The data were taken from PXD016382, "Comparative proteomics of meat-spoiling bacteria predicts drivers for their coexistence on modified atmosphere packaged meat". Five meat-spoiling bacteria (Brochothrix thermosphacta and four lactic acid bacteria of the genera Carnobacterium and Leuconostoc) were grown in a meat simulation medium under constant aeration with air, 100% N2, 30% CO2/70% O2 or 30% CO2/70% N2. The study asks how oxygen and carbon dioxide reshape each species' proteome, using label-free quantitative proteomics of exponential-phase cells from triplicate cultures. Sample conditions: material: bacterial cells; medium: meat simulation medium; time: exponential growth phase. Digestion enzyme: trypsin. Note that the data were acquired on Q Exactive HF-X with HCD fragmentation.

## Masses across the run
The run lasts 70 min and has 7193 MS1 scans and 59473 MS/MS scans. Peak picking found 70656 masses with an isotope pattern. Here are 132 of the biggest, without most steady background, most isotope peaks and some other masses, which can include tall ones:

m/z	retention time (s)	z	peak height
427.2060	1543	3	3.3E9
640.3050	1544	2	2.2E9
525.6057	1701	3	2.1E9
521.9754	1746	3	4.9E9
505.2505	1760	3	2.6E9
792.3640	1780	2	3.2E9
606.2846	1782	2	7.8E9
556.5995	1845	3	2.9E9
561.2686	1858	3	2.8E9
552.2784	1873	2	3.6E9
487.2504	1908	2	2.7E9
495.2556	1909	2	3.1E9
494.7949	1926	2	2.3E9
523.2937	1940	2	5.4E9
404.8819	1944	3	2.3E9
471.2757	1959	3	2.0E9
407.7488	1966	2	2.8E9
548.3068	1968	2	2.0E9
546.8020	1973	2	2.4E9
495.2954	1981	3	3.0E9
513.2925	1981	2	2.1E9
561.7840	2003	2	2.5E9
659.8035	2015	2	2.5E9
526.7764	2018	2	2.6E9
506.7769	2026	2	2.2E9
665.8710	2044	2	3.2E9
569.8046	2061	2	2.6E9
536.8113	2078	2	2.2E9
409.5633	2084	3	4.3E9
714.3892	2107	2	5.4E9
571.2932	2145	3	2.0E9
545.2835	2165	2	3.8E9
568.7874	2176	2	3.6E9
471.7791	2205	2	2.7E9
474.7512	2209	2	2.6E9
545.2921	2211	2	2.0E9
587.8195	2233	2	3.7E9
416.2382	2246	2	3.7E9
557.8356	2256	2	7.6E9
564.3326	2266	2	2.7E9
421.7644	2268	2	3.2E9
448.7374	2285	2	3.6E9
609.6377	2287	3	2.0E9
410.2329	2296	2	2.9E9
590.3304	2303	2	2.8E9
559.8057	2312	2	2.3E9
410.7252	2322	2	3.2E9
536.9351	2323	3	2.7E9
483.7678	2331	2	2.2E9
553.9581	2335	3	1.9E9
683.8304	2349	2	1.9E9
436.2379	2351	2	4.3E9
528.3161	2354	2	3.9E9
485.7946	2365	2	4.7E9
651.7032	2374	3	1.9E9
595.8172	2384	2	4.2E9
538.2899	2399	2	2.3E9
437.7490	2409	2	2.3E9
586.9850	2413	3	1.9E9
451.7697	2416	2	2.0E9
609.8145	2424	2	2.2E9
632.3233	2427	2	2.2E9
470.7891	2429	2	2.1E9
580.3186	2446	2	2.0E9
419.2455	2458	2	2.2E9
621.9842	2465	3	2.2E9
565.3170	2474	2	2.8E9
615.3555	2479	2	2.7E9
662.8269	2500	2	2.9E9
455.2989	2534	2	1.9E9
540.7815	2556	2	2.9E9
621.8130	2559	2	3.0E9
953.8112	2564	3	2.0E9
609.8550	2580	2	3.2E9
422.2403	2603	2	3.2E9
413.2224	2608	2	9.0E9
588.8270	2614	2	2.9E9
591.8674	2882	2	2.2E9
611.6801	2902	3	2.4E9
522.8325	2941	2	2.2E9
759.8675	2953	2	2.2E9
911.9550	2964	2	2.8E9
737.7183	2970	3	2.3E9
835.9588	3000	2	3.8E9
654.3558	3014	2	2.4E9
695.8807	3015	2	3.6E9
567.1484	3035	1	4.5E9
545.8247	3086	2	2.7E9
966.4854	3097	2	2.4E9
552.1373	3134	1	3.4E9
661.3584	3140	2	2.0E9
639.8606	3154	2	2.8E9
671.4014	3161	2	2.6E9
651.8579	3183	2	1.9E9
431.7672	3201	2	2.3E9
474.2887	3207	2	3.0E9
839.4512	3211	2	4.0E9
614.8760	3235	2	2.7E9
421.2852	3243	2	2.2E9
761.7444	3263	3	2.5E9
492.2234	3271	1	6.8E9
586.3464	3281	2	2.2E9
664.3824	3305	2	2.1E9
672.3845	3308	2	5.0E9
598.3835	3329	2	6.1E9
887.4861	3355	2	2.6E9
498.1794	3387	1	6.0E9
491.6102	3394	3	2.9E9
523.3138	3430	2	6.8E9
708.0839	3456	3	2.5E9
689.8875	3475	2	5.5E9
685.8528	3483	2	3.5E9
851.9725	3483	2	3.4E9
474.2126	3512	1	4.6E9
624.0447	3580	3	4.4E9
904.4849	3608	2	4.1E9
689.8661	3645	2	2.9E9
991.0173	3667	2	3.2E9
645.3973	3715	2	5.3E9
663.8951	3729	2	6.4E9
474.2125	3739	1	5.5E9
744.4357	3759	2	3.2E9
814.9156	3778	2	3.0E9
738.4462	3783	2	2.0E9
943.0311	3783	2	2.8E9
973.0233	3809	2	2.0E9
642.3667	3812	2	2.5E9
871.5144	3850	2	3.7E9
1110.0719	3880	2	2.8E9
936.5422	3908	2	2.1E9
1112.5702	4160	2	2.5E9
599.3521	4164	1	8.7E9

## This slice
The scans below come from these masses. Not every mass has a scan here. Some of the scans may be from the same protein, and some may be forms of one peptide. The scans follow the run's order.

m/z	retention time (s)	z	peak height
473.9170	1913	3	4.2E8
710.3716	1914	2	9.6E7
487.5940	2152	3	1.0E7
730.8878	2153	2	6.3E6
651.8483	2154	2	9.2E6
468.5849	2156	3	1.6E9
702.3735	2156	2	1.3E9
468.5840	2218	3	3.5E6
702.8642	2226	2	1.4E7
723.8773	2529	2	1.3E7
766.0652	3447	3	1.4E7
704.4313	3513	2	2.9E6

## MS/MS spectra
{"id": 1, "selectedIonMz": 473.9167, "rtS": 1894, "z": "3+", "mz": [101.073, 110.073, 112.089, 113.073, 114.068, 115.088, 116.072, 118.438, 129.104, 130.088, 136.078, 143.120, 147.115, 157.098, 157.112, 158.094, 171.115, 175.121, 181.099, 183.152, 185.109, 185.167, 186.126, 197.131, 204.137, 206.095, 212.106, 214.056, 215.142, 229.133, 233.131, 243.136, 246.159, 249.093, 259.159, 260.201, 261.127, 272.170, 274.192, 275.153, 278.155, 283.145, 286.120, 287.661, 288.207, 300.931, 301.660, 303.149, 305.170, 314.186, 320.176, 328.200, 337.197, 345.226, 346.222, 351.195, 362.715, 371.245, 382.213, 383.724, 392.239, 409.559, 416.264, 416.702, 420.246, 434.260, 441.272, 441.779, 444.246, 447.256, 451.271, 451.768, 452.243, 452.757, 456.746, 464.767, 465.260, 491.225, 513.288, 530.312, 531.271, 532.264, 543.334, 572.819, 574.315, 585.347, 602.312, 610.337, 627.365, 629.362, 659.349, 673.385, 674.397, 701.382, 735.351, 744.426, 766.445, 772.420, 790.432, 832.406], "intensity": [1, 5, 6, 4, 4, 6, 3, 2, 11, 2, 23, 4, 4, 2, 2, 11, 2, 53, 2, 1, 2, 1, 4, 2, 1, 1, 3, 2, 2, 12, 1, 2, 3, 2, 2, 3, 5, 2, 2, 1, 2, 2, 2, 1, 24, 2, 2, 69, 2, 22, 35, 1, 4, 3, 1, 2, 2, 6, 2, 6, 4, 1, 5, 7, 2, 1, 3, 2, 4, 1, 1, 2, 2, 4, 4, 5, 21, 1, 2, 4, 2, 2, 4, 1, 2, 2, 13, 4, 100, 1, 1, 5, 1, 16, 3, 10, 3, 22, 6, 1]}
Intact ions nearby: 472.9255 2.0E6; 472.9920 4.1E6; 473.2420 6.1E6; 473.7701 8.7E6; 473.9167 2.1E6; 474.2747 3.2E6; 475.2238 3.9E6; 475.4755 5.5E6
Best hit: TM[Oxidation]IELDGTPNKGK (prob. 90%)
Peaks accounted for:
- y1, 147.115
- y2, 204.137
- y5, 543.334
- y5^2, 272.170
- y9^2, 465.260
- b2, 249.093
- b4, 491.225
- y1-H2O, 129.104
- y1-NH3, 130.088
- y2-H2O, 186.126
- y6-NH3, 627.365
- y6-NH3^2, 314.186
- y9-NH3^2, 456.746

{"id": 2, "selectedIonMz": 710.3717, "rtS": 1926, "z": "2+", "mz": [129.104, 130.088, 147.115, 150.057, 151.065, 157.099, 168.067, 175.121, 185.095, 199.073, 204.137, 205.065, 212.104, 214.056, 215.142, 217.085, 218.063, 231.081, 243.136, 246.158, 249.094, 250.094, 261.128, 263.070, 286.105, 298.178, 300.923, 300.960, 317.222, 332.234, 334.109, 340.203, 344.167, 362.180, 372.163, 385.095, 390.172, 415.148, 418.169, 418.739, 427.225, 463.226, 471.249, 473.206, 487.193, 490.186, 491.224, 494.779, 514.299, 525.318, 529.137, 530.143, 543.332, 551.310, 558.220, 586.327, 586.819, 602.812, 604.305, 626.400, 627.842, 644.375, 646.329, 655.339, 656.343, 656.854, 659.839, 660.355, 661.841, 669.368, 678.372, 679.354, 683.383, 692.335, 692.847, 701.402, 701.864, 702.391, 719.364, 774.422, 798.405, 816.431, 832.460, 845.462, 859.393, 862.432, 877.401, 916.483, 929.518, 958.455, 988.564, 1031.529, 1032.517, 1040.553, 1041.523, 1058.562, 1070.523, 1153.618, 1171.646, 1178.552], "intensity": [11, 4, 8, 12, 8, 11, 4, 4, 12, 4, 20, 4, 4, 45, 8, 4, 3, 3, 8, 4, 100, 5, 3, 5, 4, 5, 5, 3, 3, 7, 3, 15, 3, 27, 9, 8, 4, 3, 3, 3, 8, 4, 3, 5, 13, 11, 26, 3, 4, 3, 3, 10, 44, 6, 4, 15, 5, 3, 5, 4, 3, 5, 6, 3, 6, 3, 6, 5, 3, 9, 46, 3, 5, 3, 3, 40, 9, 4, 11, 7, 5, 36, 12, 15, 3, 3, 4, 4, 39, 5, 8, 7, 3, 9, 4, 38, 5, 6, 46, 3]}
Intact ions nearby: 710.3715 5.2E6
The same neutral mass as scan 1, at another charge. Recurring here: scan 1's b2, b4, y1, y2 and y5.
Best hit: TM[Oxidation]IELDGTPNKGK (prob. 99%)
Peaks accounted for:
- y1, 147.115
- y2, 204.137
- y3, 332.234
- y5, 543.332
- y6, 644.375
- y7, 701.402
- y8, 816.431
- y9, 929.518
- y10, 1058.562
- y11, 1171.646
- y11^2, 586.327
- b2, 249.094
- b3, 362.180
- b4, 491.224
- b5, 604.305
- b8, 877.401
- y1-H2O, 129.104
- y1-NH3, 130.088
- y10-H2O, 1040.553
- b2-CH4SO, 185.095
- b2-H2O, 231.081
- b3-CH4SO, 298.178
- b3-H2O, 344.167
- b4-CH4SO, 427.225
- b6-CH4SO, 655.339
- b8-H2O, 859.393
- a4, 463.226
- precursor-CH4SO^2, 678.372
- precursor-NH3^2, 701.864
- int PN, 212.104
- int IE-CO, 215.142
- int IE, 243.136
- int M[Oxidation]I, 261.128
- int PNK, 340.203
- int M[Oxidation]IE-H2O, 372.163
- int M[Oxidation]IE, 390.172
- int IELD, 471.249

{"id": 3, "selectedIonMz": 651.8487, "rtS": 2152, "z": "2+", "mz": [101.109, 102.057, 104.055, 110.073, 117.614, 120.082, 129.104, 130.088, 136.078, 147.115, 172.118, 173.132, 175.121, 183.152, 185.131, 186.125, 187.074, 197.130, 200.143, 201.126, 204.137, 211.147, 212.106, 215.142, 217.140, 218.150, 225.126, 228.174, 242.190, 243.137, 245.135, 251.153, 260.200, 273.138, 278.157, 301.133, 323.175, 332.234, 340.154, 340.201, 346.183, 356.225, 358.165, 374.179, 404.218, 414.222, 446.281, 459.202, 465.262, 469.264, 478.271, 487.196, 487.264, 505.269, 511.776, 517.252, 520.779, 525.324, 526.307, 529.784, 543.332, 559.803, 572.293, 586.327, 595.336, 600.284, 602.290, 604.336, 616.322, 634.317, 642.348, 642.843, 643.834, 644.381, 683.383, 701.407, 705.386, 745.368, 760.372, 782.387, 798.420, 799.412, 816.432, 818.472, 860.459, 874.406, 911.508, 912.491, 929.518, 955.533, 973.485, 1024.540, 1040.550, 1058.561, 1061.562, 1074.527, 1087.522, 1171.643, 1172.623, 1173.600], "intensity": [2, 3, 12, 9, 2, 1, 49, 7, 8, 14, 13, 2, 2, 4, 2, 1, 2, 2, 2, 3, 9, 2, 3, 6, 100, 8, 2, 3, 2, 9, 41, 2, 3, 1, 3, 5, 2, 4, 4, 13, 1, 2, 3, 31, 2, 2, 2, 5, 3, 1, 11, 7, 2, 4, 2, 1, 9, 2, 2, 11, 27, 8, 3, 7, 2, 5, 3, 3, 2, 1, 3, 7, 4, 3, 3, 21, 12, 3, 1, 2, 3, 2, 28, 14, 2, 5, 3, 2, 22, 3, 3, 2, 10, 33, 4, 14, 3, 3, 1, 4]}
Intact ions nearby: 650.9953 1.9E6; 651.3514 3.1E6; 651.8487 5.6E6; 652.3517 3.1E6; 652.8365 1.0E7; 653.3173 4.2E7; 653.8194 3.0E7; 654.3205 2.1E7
Against scan 1, the neutral mass is about 117.05 Da lighter. Shared peaks include scan 1's y1, y2, y5 and y9^2. Shifted by that mass: that scan's b4 to 374.179 (b3 here).
Best hit: MIELDGTPNKGK (prob. 99%)
Peaks accounted for:
- y1, 147.115
- y2, 204.137
- y3, 332.234
- y4, 446.281
- y5, 543.332
- y6, 644.381
- y7, 701.407
- y8, 816.432
- y9, 929.518
- y9^2, 465.262
- y10, 1058.561
- y10^2, 529.784
- y11, 1171.643
- y11^2, 586.327
- b2, 245.135
- b3, 374.179
- b4, 487.264
- b5, 602.290
- b7, 760.372
- y1-H2O, 129.104
- y1-NH3, 130.088
- y2-H2O, 186.125
- y5-NH3, 526.307
- y8-H2O, 798.420
- y8-NH3, 799.412
- y9-H2O, 911.508
- y9-NH3, 912.491
- y10-H2O, 1040.550
- y10-H2O^2, 520.779
- a2, 217.140
- a3, 346.183
- precursor-H2O^2, 642.843
- int PN, 212.106
- int IE-CO, 215.142
- int IE-H2O, 225.126
- int IE, 243.137
- int ELD-H2O, 340.154
- int PNK, 340.201
- int IEL, 356.225
- int ELD, 358.165
- K immonium, 101.109
- E immonium, 102.057
- M immonium, 104.055

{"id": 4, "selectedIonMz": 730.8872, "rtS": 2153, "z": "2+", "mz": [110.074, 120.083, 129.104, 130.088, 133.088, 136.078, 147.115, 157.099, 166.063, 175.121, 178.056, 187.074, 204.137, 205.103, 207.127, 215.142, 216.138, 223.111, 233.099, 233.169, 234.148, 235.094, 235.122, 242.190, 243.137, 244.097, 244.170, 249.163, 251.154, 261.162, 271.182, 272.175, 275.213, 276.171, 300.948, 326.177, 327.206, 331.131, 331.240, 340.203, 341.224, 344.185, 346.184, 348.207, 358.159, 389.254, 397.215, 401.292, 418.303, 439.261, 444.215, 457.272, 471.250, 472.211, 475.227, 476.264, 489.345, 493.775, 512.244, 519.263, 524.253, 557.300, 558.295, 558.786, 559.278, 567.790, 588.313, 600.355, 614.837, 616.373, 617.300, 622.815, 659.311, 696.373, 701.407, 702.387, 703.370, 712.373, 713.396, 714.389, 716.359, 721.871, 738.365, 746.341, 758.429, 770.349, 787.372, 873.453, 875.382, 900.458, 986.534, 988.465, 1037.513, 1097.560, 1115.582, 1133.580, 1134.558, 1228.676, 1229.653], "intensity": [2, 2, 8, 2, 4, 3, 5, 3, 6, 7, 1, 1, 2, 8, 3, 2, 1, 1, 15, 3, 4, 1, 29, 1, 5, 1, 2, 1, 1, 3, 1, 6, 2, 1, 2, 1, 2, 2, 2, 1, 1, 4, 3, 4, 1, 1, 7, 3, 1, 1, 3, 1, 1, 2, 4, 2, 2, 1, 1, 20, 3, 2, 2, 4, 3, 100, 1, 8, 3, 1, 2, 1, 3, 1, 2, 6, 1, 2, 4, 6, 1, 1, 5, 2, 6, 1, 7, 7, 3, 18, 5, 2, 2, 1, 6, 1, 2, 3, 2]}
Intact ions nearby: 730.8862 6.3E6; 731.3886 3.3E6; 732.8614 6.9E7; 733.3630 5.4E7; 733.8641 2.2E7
Relative to scan 3, the neutral mass is about 158.08 Da heavier. The peaks in common include scan 3's y1 and y2. Moved by the same mass: scan 3's y5 to 701.407 (y6 here).
Best hit: TMIELDGTPNK[Carbamidomethyl]GK (prob. 90%)
Peaks accounted for:
- y1, 147.115
- y2, 204.137
- y3, 389.254
- y5, 600.355
- y6, 701.407
- y7, 758.429
- y8, 873.453
- y9, 986.534
- y9^2, 493.775
- y10, 1115.582
- y10^2, 558.295
- y11, 1228.676
- y11^2, 614.837
- b2, 233.099
- b3, 346.184
- b4, 475.227
- b5, 588.313
- y1-H2O, 129.104
- y1-NH3, 130.088
- y10-H2O, 1097.560
- a2, 205.103
- precursor-H2O^2, 721.871

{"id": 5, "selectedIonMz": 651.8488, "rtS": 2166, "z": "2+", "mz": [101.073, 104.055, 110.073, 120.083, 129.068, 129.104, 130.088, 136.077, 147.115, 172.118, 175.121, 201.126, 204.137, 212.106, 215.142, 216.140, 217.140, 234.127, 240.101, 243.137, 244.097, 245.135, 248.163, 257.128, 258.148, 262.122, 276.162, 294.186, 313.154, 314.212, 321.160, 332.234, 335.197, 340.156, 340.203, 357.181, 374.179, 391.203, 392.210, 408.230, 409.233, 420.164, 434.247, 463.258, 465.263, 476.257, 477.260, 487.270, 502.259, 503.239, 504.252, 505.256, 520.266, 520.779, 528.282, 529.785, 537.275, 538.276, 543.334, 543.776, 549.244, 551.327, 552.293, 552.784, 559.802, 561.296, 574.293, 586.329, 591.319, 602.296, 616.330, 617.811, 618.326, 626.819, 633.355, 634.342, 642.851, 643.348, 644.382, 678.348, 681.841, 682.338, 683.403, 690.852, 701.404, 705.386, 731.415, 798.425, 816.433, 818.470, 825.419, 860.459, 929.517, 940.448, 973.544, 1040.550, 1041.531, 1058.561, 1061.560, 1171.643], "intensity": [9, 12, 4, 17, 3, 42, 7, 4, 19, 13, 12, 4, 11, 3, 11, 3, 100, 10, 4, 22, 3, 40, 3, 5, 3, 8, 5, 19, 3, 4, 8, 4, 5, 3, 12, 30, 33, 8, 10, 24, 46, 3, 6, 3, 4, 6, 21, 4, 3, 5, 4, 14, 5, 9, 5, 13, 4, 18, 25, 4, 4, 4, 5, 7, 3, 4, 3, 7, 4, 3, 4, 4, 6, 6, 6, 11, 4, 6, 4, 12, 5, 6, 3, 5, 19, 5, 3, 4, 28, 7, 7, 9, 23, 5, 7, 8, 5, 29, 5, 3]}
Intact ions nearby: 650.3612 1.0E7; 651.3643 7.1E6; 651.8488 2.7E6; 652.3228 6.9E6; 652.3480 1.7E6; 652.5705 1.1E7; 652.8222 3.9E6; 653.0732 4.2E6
The same precursor as scan 3 and at about the same time. Recurring here: that scan's y7, y8, y9, y9^2, y10, y10^2, y11 and y11^2.
Best hit: MIELDGTPNKGK (prob. 99%)
Peaks accounted for:
- y1, 147.115
- y2, 204.137
- y3, 332.234
- y5, 543.334
- y6, 644.382
- y7, 701.404
- y8, 816.433
- y9, 929.517
- y9^2, 465.263
- y10, 1058.561
- y10^2, 529.785
- y11, 1171.643
- y11^2, 586.329
- b2, 245.135
- b3, 374.179
- b4, 487.270
- b5, 602.296
- y1-H2O, 129.104
- y1-NH3, 130.088
- y8-H2O, 798.425
- y10-H2O, 1040.550
- y10-NH3, 1041.531
- y10-H2O^2, 520.779
- a2, 217.140
- int TPN, 313.154
- int PNK, 340.203
- M immonium, 104.055

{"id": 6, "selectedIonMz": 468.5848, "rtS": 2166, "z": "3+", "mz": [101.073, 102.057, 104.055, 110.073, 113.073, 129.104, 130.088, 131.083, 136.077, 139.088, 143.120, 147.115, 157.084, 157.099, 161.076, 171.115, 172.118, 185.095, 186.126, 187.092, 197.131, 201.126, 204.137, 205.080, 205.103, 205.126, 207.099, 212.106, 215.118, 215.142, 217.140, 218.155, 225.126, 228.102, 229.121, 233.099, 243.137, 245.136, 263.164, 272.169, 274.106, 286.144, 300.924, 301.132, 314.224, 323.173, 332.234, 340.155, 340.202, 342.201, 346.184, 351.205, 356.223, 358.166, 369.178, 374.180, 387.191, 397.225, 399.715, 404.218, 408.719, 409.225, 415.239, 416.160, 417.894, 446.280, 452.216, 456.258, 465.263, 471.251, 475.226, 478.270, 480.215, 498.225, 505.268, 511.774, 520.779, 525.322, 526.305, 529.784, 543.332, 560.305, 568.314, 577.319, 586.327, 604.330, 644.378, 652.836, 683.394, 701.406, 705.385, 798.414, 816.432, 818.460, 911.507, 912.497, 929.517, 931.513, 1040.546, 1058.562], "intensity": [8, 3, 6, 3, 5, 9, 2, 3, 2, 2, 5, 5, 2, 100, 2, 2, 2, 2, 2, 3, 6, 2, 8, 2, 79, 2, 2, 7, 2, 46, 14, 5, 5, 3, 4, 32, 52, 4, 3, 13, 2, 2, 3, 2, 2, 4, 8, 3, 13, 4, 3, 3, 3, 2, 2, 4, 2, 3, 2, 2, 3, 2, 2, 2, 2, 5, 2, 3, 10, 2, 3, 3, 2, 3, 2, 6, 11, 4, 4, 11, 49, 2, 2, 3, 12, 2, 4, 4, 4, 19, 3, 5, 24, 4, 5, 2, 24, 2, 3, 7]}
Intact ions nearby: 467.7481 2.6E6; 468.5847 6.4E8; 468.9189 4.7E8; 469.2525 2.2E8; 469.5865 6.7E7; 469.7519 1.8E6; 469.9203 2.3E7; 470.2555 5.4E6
Relative to scan 4, this peptide measures about 57.03 Da lighter. Shared peaks include that scan's b2, b3, b4, y1 and y2. Shifted by that mass: scan 4's y3 to 332.234, y5 to 543.332, y6 to 644.378, y7 to 701.406, y8 to 816.432.
Best hit: TMIELDGTPNKGK (prob. 99%)
Peaks accounted for:
- y1, 147.115
- y2, 204.137
- y3, 332.234
- y4, 446.280
- y5, 543.332
- y5^2, 272.169
- y6, 644.378
- y7, 701.406
- y7^2, 351.205
- y8, 816.432
- y8^2, 408.719
- y9, 929.517
- y9^2, 465.263
- y10, 1058.562
- y10^2, 529.784
- y11^2, 586.327
- b2, 233.099
- b3, 346.184
- b4, 475.226
- y1-H2O, 129.104
- y1-NH3, 130.088
- y2-H2O, 186.126
- y3-H2O, 314.224
- y5-NH3, 526.305
- y7-H2O, 683.394
- y7-H2O^2, 342.201
- y8-H2O, 798.414
- y8-H2O^2, 399.715
- y9-H2O, 911.507
- y9-NH3, 912.497
- y9-H2O^2, 456.258
- y10-H2O, 1040.546
- y10-H2O^2, 520.779
- y11-H2O^2, 577.319
- a2, 205.103
- int LD-CO, 201.126
- int PN, 212.106
- int IE-CO, 215.142
- int MI-CO, 217.140
- int IE-H2O, 225.126
- int LD, 229.121
- int IE, 243.137
- int MI, 245.136
- int DGT, 274.106
- int ELD-H2O, 340.155
- int PNK, 340.202
- int IEL, 356.223
- int ELD, 358.166
- int MIE, 374.180
- int LDGT, 387.191
- int PNKG, 397.225
- int IELD, 471.251
- E immonium, 102.057
- M immonium, 104.055
Likely interfering peptide: VADYHLTVTGEAK, 3+, precursor 468.58. Ions: b2 171.115, y2 218.155, b3 286.144, y4 404.218, y5 505.268, y7 705.385

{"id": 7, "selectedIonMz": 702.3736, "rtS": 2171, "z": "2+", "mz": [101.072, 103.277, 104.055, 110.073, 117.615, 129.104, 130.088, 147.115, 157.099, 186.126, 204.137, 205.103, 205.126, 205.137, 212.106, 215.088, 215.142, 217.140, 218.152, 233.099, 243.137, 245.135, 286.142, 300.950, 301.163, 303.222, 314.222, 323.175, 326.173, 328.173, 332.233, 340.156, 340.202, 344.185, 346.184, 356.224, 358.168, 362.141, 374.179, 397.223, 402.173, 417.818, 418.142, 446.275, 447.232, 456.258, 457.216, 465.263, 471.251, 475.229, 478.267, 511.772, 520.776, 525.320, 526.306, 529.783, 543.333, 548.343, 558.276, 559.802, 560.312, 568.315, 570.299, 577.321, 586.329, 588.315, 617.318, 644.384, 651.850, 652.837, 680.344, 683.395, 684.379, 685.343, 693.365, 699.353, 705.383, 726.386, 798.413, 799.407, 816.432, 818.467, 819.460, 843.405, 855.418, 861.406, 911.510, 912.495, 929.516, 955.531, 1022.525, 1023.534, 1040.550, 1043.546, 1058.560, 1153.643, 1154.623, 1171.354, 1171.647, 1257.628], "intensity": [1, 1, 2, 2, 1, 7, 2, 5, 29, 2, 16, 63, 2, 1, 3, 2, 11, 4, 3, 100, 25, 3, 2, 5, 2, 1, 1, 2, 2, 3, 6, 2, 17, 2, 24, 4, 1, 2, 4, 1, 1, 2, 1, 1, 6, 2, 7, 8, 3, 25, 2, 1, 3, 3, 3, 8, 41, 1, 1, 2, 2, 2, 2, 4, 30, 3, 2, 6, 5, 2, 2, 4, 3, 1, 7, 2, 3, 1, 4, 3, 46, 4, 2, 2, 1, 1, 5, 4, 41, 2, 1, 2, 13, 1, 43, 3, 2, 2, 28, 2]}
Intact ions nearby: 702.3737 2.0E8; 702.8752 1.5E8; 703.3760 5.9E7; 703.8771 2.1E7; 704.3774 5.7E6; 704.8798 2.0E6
The same neutral mass as scan 6, in a different charge state and at about the same time. Recurring here: scan 6's y5, y6, y8, y9, y9^2, y10, y10^2 and y11^2.
Best hit: TMIELDGTPNKGK (prob. 99%)
Peaks accounted for:
- y1, 147.115
- y2, 204.137
- y3, 332.233
- y4, 446.275
- y5, 543.333
- y6, 644.384
- y8, 816.432
- y9, 929.516
- y9^2, 465.263
- y10, 1058.560
- y10^2, 529.783
- y11, 1171.647
- y11^2, 586.329
- y12^2, 651.850
- b2, 233.099
- b3, 346.184
- b4, 475.229
- b5, 588.315
- b8, 861.406
- b12, 1257.628
- y1-H2O, 129.104
- y1-NH3, 130.088
- y2-H2O, 186.126
- y3-H2O, 314.222
- y5-NH3, 526.306
- y7-H2O, 683.395
- y7-NH3, 684.379
- y8-H2O, 798.413
- y8-NH3, 799.407
- y9-H2O, 911.510
- y9-NH3, 912.495
- y9-H2O^2, 456.258
- y10-H2O, 1040.550
- y10-H2O^2, 520.776
- y11-H2O, 1153.643
- y11-NH3, 1154.623
- y11-H2O^2, 577.321
- b2-H2O, 215.088
- b3-H2O, 328.173
- b4-H2O, 457.216
- b5-H2O, 570.299
- b8-H2O, 843.405
- a2, 205.103
- a4, 447.232
- precursor-H2O^2, 693.365
- int PN, 212.106
- int IE-CO, 215.142
- int MI-CO, 217.140
- int IE, 243.137
- int MI, 245.135
- int ELD-H2O, 340.156
- int PNK, 340.202
- int IEL, 356.224
- int ELD, 358.168
- int MIE, 374.179
- int PNKG, 397.223
- int IELD, 471.251
- M immonium, 104.055
Likely interfering peptide: VADYHLTVTGEAK, 2+, precursor 702.37. Ions: y2 218.152, b3 286.142, b6 699.353, y7 705.383, y8 818.467, y9 955.531

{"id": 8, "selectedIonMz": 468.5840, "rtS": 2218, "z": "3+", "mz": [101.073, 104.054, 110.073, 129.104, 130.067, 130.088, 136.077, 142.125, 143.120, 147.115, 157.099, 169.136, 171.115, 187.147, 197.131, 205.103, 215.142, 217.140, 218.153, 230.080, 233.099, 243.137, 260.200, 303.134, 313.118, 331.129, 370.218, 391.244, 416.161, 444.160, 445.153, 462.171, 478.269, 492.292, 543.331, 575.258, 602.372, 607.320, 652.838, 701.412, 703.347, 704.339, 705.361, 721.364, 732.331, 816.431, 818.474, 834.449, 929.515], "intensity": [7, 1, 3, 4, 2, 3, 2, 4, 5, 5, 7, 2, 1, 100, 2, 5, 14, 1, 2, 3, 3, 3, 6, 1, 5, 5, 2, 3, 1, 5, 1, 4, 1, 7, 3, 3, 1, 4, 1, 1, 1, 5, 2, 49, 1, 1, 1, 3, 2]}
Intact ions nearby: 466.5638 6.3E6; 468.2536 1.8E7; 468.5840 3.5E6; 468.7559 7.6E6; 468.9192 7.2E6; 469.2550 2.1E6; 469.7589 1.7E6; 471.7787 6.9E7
The same precursor as scan 6. The peaks in common include that scan's b2, y1, y5, y8 and y9.
Best hit: TMIELDGTPNKGK (prob. 90%)
Peaks accounted for:
- y1, 147.115
- y5, 543.331
- y8, 816.431
- y9, 929.515
- b2, 233.099
- b6, 703.347
- y1-H2O, 129.104
- y1-NH3, 130.088
- a2, 205.103
- M immonium, 104.054
Likely interfering peptide: TINDTMLK, 2+, precursor 468.25. Ions: b2 215.142, y2 260.200, y3 391.244, y4 492.292, y5 607.320, y6 721.364, y7 834.449

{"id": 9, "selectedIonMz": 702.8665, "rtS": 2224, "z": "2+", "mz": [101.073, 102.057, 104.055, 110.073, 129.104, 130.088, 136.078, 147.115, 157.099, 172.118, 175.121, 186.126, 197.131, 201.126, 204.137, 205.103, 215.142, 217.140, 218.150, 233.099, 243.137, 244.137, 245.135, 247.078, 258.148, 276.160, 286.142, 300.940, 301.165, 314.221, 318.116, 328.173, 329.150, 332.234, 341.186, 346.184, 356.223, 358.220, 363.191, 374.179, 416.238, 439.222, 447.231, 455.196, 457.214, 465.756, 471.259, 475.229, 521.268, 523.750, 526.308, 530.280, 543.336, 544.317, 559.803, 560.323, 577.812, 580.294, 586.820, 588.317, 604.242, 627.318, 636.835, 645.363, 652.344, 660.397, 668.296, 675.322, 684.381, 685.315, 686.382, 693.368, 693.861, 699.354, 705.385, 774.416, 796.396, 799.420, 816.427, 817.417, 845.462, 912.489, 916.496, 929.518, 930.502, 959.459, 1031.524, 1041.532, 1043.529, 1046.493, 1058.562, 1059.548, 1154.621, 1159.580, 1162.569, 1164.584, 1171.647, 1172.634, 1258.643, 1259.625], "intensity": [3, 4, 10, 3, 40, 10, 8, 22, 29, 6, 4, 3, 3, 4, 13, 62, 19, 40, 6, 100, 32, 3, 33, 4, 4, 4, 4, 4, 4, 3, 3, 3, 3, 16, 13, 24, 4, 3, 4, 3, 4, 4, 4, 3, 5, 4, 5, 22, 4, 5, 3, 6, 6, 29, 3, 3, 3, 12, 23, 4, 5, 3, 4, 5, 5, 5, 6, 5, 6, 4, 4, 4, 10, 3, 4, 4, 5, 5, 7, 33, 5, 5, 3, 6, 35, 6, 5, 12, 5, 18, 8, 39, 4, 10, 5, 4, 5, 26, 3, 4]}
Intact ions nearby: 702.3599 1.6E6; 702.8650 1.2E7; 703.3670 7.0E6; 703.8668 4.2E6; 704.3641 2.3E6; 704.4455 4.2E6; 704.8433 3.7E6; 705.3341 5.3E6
Compared with scan 7, this peptide measures about 0.99 Da heavier. Recurring here: that scan's b2, b3, b4, b5, y1, y2 and y3. Moved by the same mass, divided by the ion's charge: scan 7's y5 to 544.317, y6 to 645.363, y8 to 817.417, y9 to 930.502, y9^2 to 465.756.
Best hit: TMIELDGTPN[Deamidated]KGK (prob. 98%)
Peaks accounted for:
- y1, 147.115
- y2, 204.137
- y3, 332.234
- y5, 544.317
- y6, 645.363
- y8, 817.417
- y9, 930.502
- y9^2, 465.756
- y10, 1059.548
- y10^2, 530.280
- y11, 1172.634
- y11^2, 586.820
- y12^2, 652.344
- b2, 233.099
- b3, 346.184
- b4, 475.229
- b5, 588.317
- y1-H2O, 129.104
- y1-NH3, 130.088
- y2-H2O, 186.126
- y3-H2O, 314.221
- y7-H2O, 684.381
- y9-H2O, 912.489
- y10-H2O, 1041.532
- y10-H2O^2, 521.268
- y11-H2O, 1154.621
- y11-H2O^2, 577.812
- b3-H2O, 328.173
- b4-H2O, 457.214
- a2, 205.103
- a4, 447.231
- a5, 560.323
- precursor-H2O^2, 693.861
- int IE-CO, 215.142
- int MI-CO, 217.140
- int IE, 243.137
- int MI, 245.135
- int LDG, 286.142
- int PN[Deamidated]K, 341.186
- int IEL, 356.223
- int MIE, 374.179
- E immonium, 102.057
- M immonium, 104.055

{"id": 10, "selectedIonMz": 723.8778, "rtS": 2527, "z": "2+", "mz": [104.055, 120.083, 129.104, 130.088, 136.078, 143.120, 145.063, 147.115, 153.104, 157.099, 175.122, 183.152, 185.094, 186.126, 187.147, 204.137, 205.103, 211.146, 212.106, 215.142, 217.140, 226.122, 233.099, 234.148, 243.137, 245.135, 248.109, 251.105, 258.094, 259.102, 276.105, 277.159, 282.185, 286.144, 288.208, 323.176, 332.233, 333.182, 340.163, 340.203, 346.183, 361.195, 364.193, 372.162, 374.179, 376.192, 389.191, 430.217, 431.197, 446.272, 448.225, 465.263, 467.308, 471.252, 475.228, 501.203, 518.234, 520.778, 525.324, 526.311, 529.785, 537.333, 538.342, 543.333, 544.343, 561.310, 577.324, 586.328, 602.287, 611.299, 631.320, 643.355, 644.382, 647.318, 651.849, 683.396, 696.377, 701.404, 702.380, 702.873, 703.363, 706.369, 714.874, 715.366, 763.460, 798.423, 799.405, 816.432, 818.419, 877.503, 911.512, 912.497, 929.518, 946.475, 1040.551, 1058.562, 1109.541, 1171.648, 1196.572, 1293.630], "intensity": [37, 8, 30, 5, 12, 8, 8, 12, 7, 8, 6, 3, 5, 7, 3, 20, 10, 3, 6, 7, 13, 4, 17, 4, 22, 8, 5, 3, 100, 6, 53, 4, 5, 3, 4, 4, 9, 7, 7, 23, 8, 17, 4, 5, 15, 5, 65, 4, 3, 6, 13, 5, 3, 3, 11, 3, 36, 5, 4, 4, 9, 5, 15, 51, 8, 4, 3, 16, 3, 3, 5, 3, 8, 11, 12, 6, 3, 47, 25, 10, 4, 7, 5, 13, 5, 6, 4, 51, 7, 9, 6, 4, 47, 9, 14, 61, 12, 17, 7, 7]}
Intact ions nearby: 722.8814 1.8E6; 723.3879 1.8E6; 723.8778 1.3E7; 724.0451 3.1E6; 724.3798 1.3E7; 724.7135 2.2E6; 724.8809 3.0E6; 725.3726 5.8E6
Compared with scan 7, the neutral mass is about 43.01 Da heavier. Shared peaks include scan 7's y8, y9, y9^2, y10, y10^2, y11, y11^2 and y12^2. Moved by the same mass: scan 7's b2 to 276.105, b3 to 389.191, b4 to 518.234, b5 to 631.320.
Best hit: [Carbamyl]-TMIELDGTPNKGK (prob. 90%)
Peaks accounted for:
- y1, 147.115
- y2, 204.137
- y3, 332.233
- y5, 543.333
- y6, 644.382
- y7, 701.404
- y8, 816.432
- y9, 929.518
- y9^2, 465.263
- y10, 1058.562
- y10^2, 529.785
- y11, 1171.648
- y11^2, 586.328
- y12^2, 651.849
- b1, 145.063
- b2, 276.105
- b3, 389.191
- b4, 518.234
- b5, 631.320
- y1-H2O, 129.104
- y1-NH3, 130.088
- y2-H2O, 186.126
- y5-NH3, 526.311
- y7-H2O, 683.396
- y8-H2O, 798.423
- y8-NH3, 799.405
- y9-H2O, 911.512
- y9-NH3, 912.497
- y10-H2O, 1040.551
- y10-H2O^2, 520.778
- y11-H2O^2, 577.324
- b2-H2O, 258.094
- a2, 248.109
- a3, 361.195
- precursor-H2O^2, 714.874
- precursor-NH3^2, 715.366
- int PN, 212.106
- int IE-CO, 215.142
- int MI-CO, 217.140
- int IE, 243.137
- int MI, 245.135
- int LDG, 286.144
- int PNK, 340.203
- int MIE, 374.179
- int IELD, 471.252
- M immonium, 104.055

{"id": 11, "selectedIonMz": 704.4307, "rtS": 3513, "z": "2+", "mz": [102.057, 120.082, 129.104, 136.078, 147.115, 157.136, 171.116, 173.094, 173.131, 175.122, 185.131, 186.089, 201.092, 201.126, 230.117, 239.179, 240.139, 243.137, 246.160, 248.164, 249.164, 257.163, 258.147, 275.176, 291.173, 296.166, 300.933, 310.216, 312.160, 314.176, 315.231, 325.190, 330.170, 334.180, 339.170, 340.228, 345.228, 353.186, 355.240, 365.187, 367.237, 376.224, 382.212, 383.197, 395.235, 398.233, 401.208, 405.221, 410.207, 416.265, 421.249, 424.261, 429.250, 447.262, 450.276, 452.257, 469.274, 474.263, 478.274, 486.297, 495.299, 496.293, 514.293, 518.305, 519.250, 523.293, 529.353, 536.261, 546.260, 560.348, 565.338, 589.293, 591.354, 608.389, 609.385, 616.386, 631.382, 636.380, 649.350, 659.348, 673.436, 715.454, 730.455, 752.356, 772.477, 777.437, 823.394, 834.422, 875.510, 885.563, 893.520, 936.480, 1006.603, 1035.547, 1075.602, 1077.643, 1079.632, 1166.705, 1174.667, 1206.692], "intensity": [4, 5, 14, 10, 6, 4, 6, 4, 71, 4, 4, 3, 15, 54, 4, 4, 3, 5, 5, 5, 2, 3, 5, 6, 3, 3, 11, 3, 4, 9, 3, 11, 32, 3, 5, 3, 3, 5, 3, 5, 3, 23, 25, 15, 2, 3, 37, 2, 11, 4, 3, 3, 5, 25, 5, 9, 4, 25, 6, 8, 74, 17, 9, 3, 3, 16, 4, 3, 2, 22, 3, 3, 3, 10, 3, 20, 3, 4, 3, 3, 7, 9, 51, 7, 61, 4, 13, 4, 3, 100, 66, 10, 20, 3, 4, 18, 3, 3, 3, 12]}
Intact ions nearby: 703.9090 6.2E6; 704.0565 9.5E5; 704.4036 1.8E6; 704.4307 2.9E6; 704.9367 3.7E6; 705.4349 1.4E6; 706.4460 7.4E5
Best hit: LGAN[Ammonia-loss]AILGVSIAVAR (prob. 75%)
Peaks accounted for:
- y1, 175.122
- y2, 246.160
- y3, 345.228
- y4, 416.265
- y5, 529.353
- y6, 616.386
- y7, 715.454
- y8, 772.477
- y9, 885.563
- y12, 1166.705
- b2, 171.116
- b4, 339.170
- b5, 410.207
- b6, 523.293
- b7, 636.380
- a5, 382.212
- a6, 495.299
- int AN[Ammonia-loss]AI, 353.186
- int AILG, 355.240
- int N[Ammonia-loss]AIL, 395.235

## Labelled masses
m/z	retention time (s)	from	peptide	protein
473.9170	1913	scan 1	TM[Oxidation]IELDGTPNKGK	eno
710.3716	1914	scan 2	TM[Oxidation]IELDGTPNKGK	eno
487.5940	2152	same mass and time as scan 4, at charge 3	TMIELDGTPNK[Carbamidomethyl]GK	eno
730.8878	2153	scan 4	TMIELDGTPNK[Carbamidomethyl]GK	eno
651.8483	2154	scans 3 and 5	MIELDGTPNKGK	eno
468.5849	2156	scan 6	TMIELDGTPNKGK	eno
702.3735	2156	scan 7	TMIELDGTPNKGK	eno
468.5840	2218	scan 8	TMIELDGTPNKGK	eno
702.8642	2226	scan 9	TMIELDGTPN[Deamidated]KGK	eno
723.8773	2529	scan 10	[Carbamyl]-TMIELDGTPNKGK	eno
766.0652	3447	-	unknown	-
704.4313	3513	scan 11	LGAN[Ammonia-loss]AILGVSIAVAR (uncertain)	eno, if the peptide is right

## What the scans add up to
- Scans 1, 2, 3, 4, 5, 6, 7, 8, 9 and 10: 2 peptides of Enolase (eno, A0A2R7ZY60). These scans cover residues 93-105 of its 431 residues. Scan 11 may belong here too.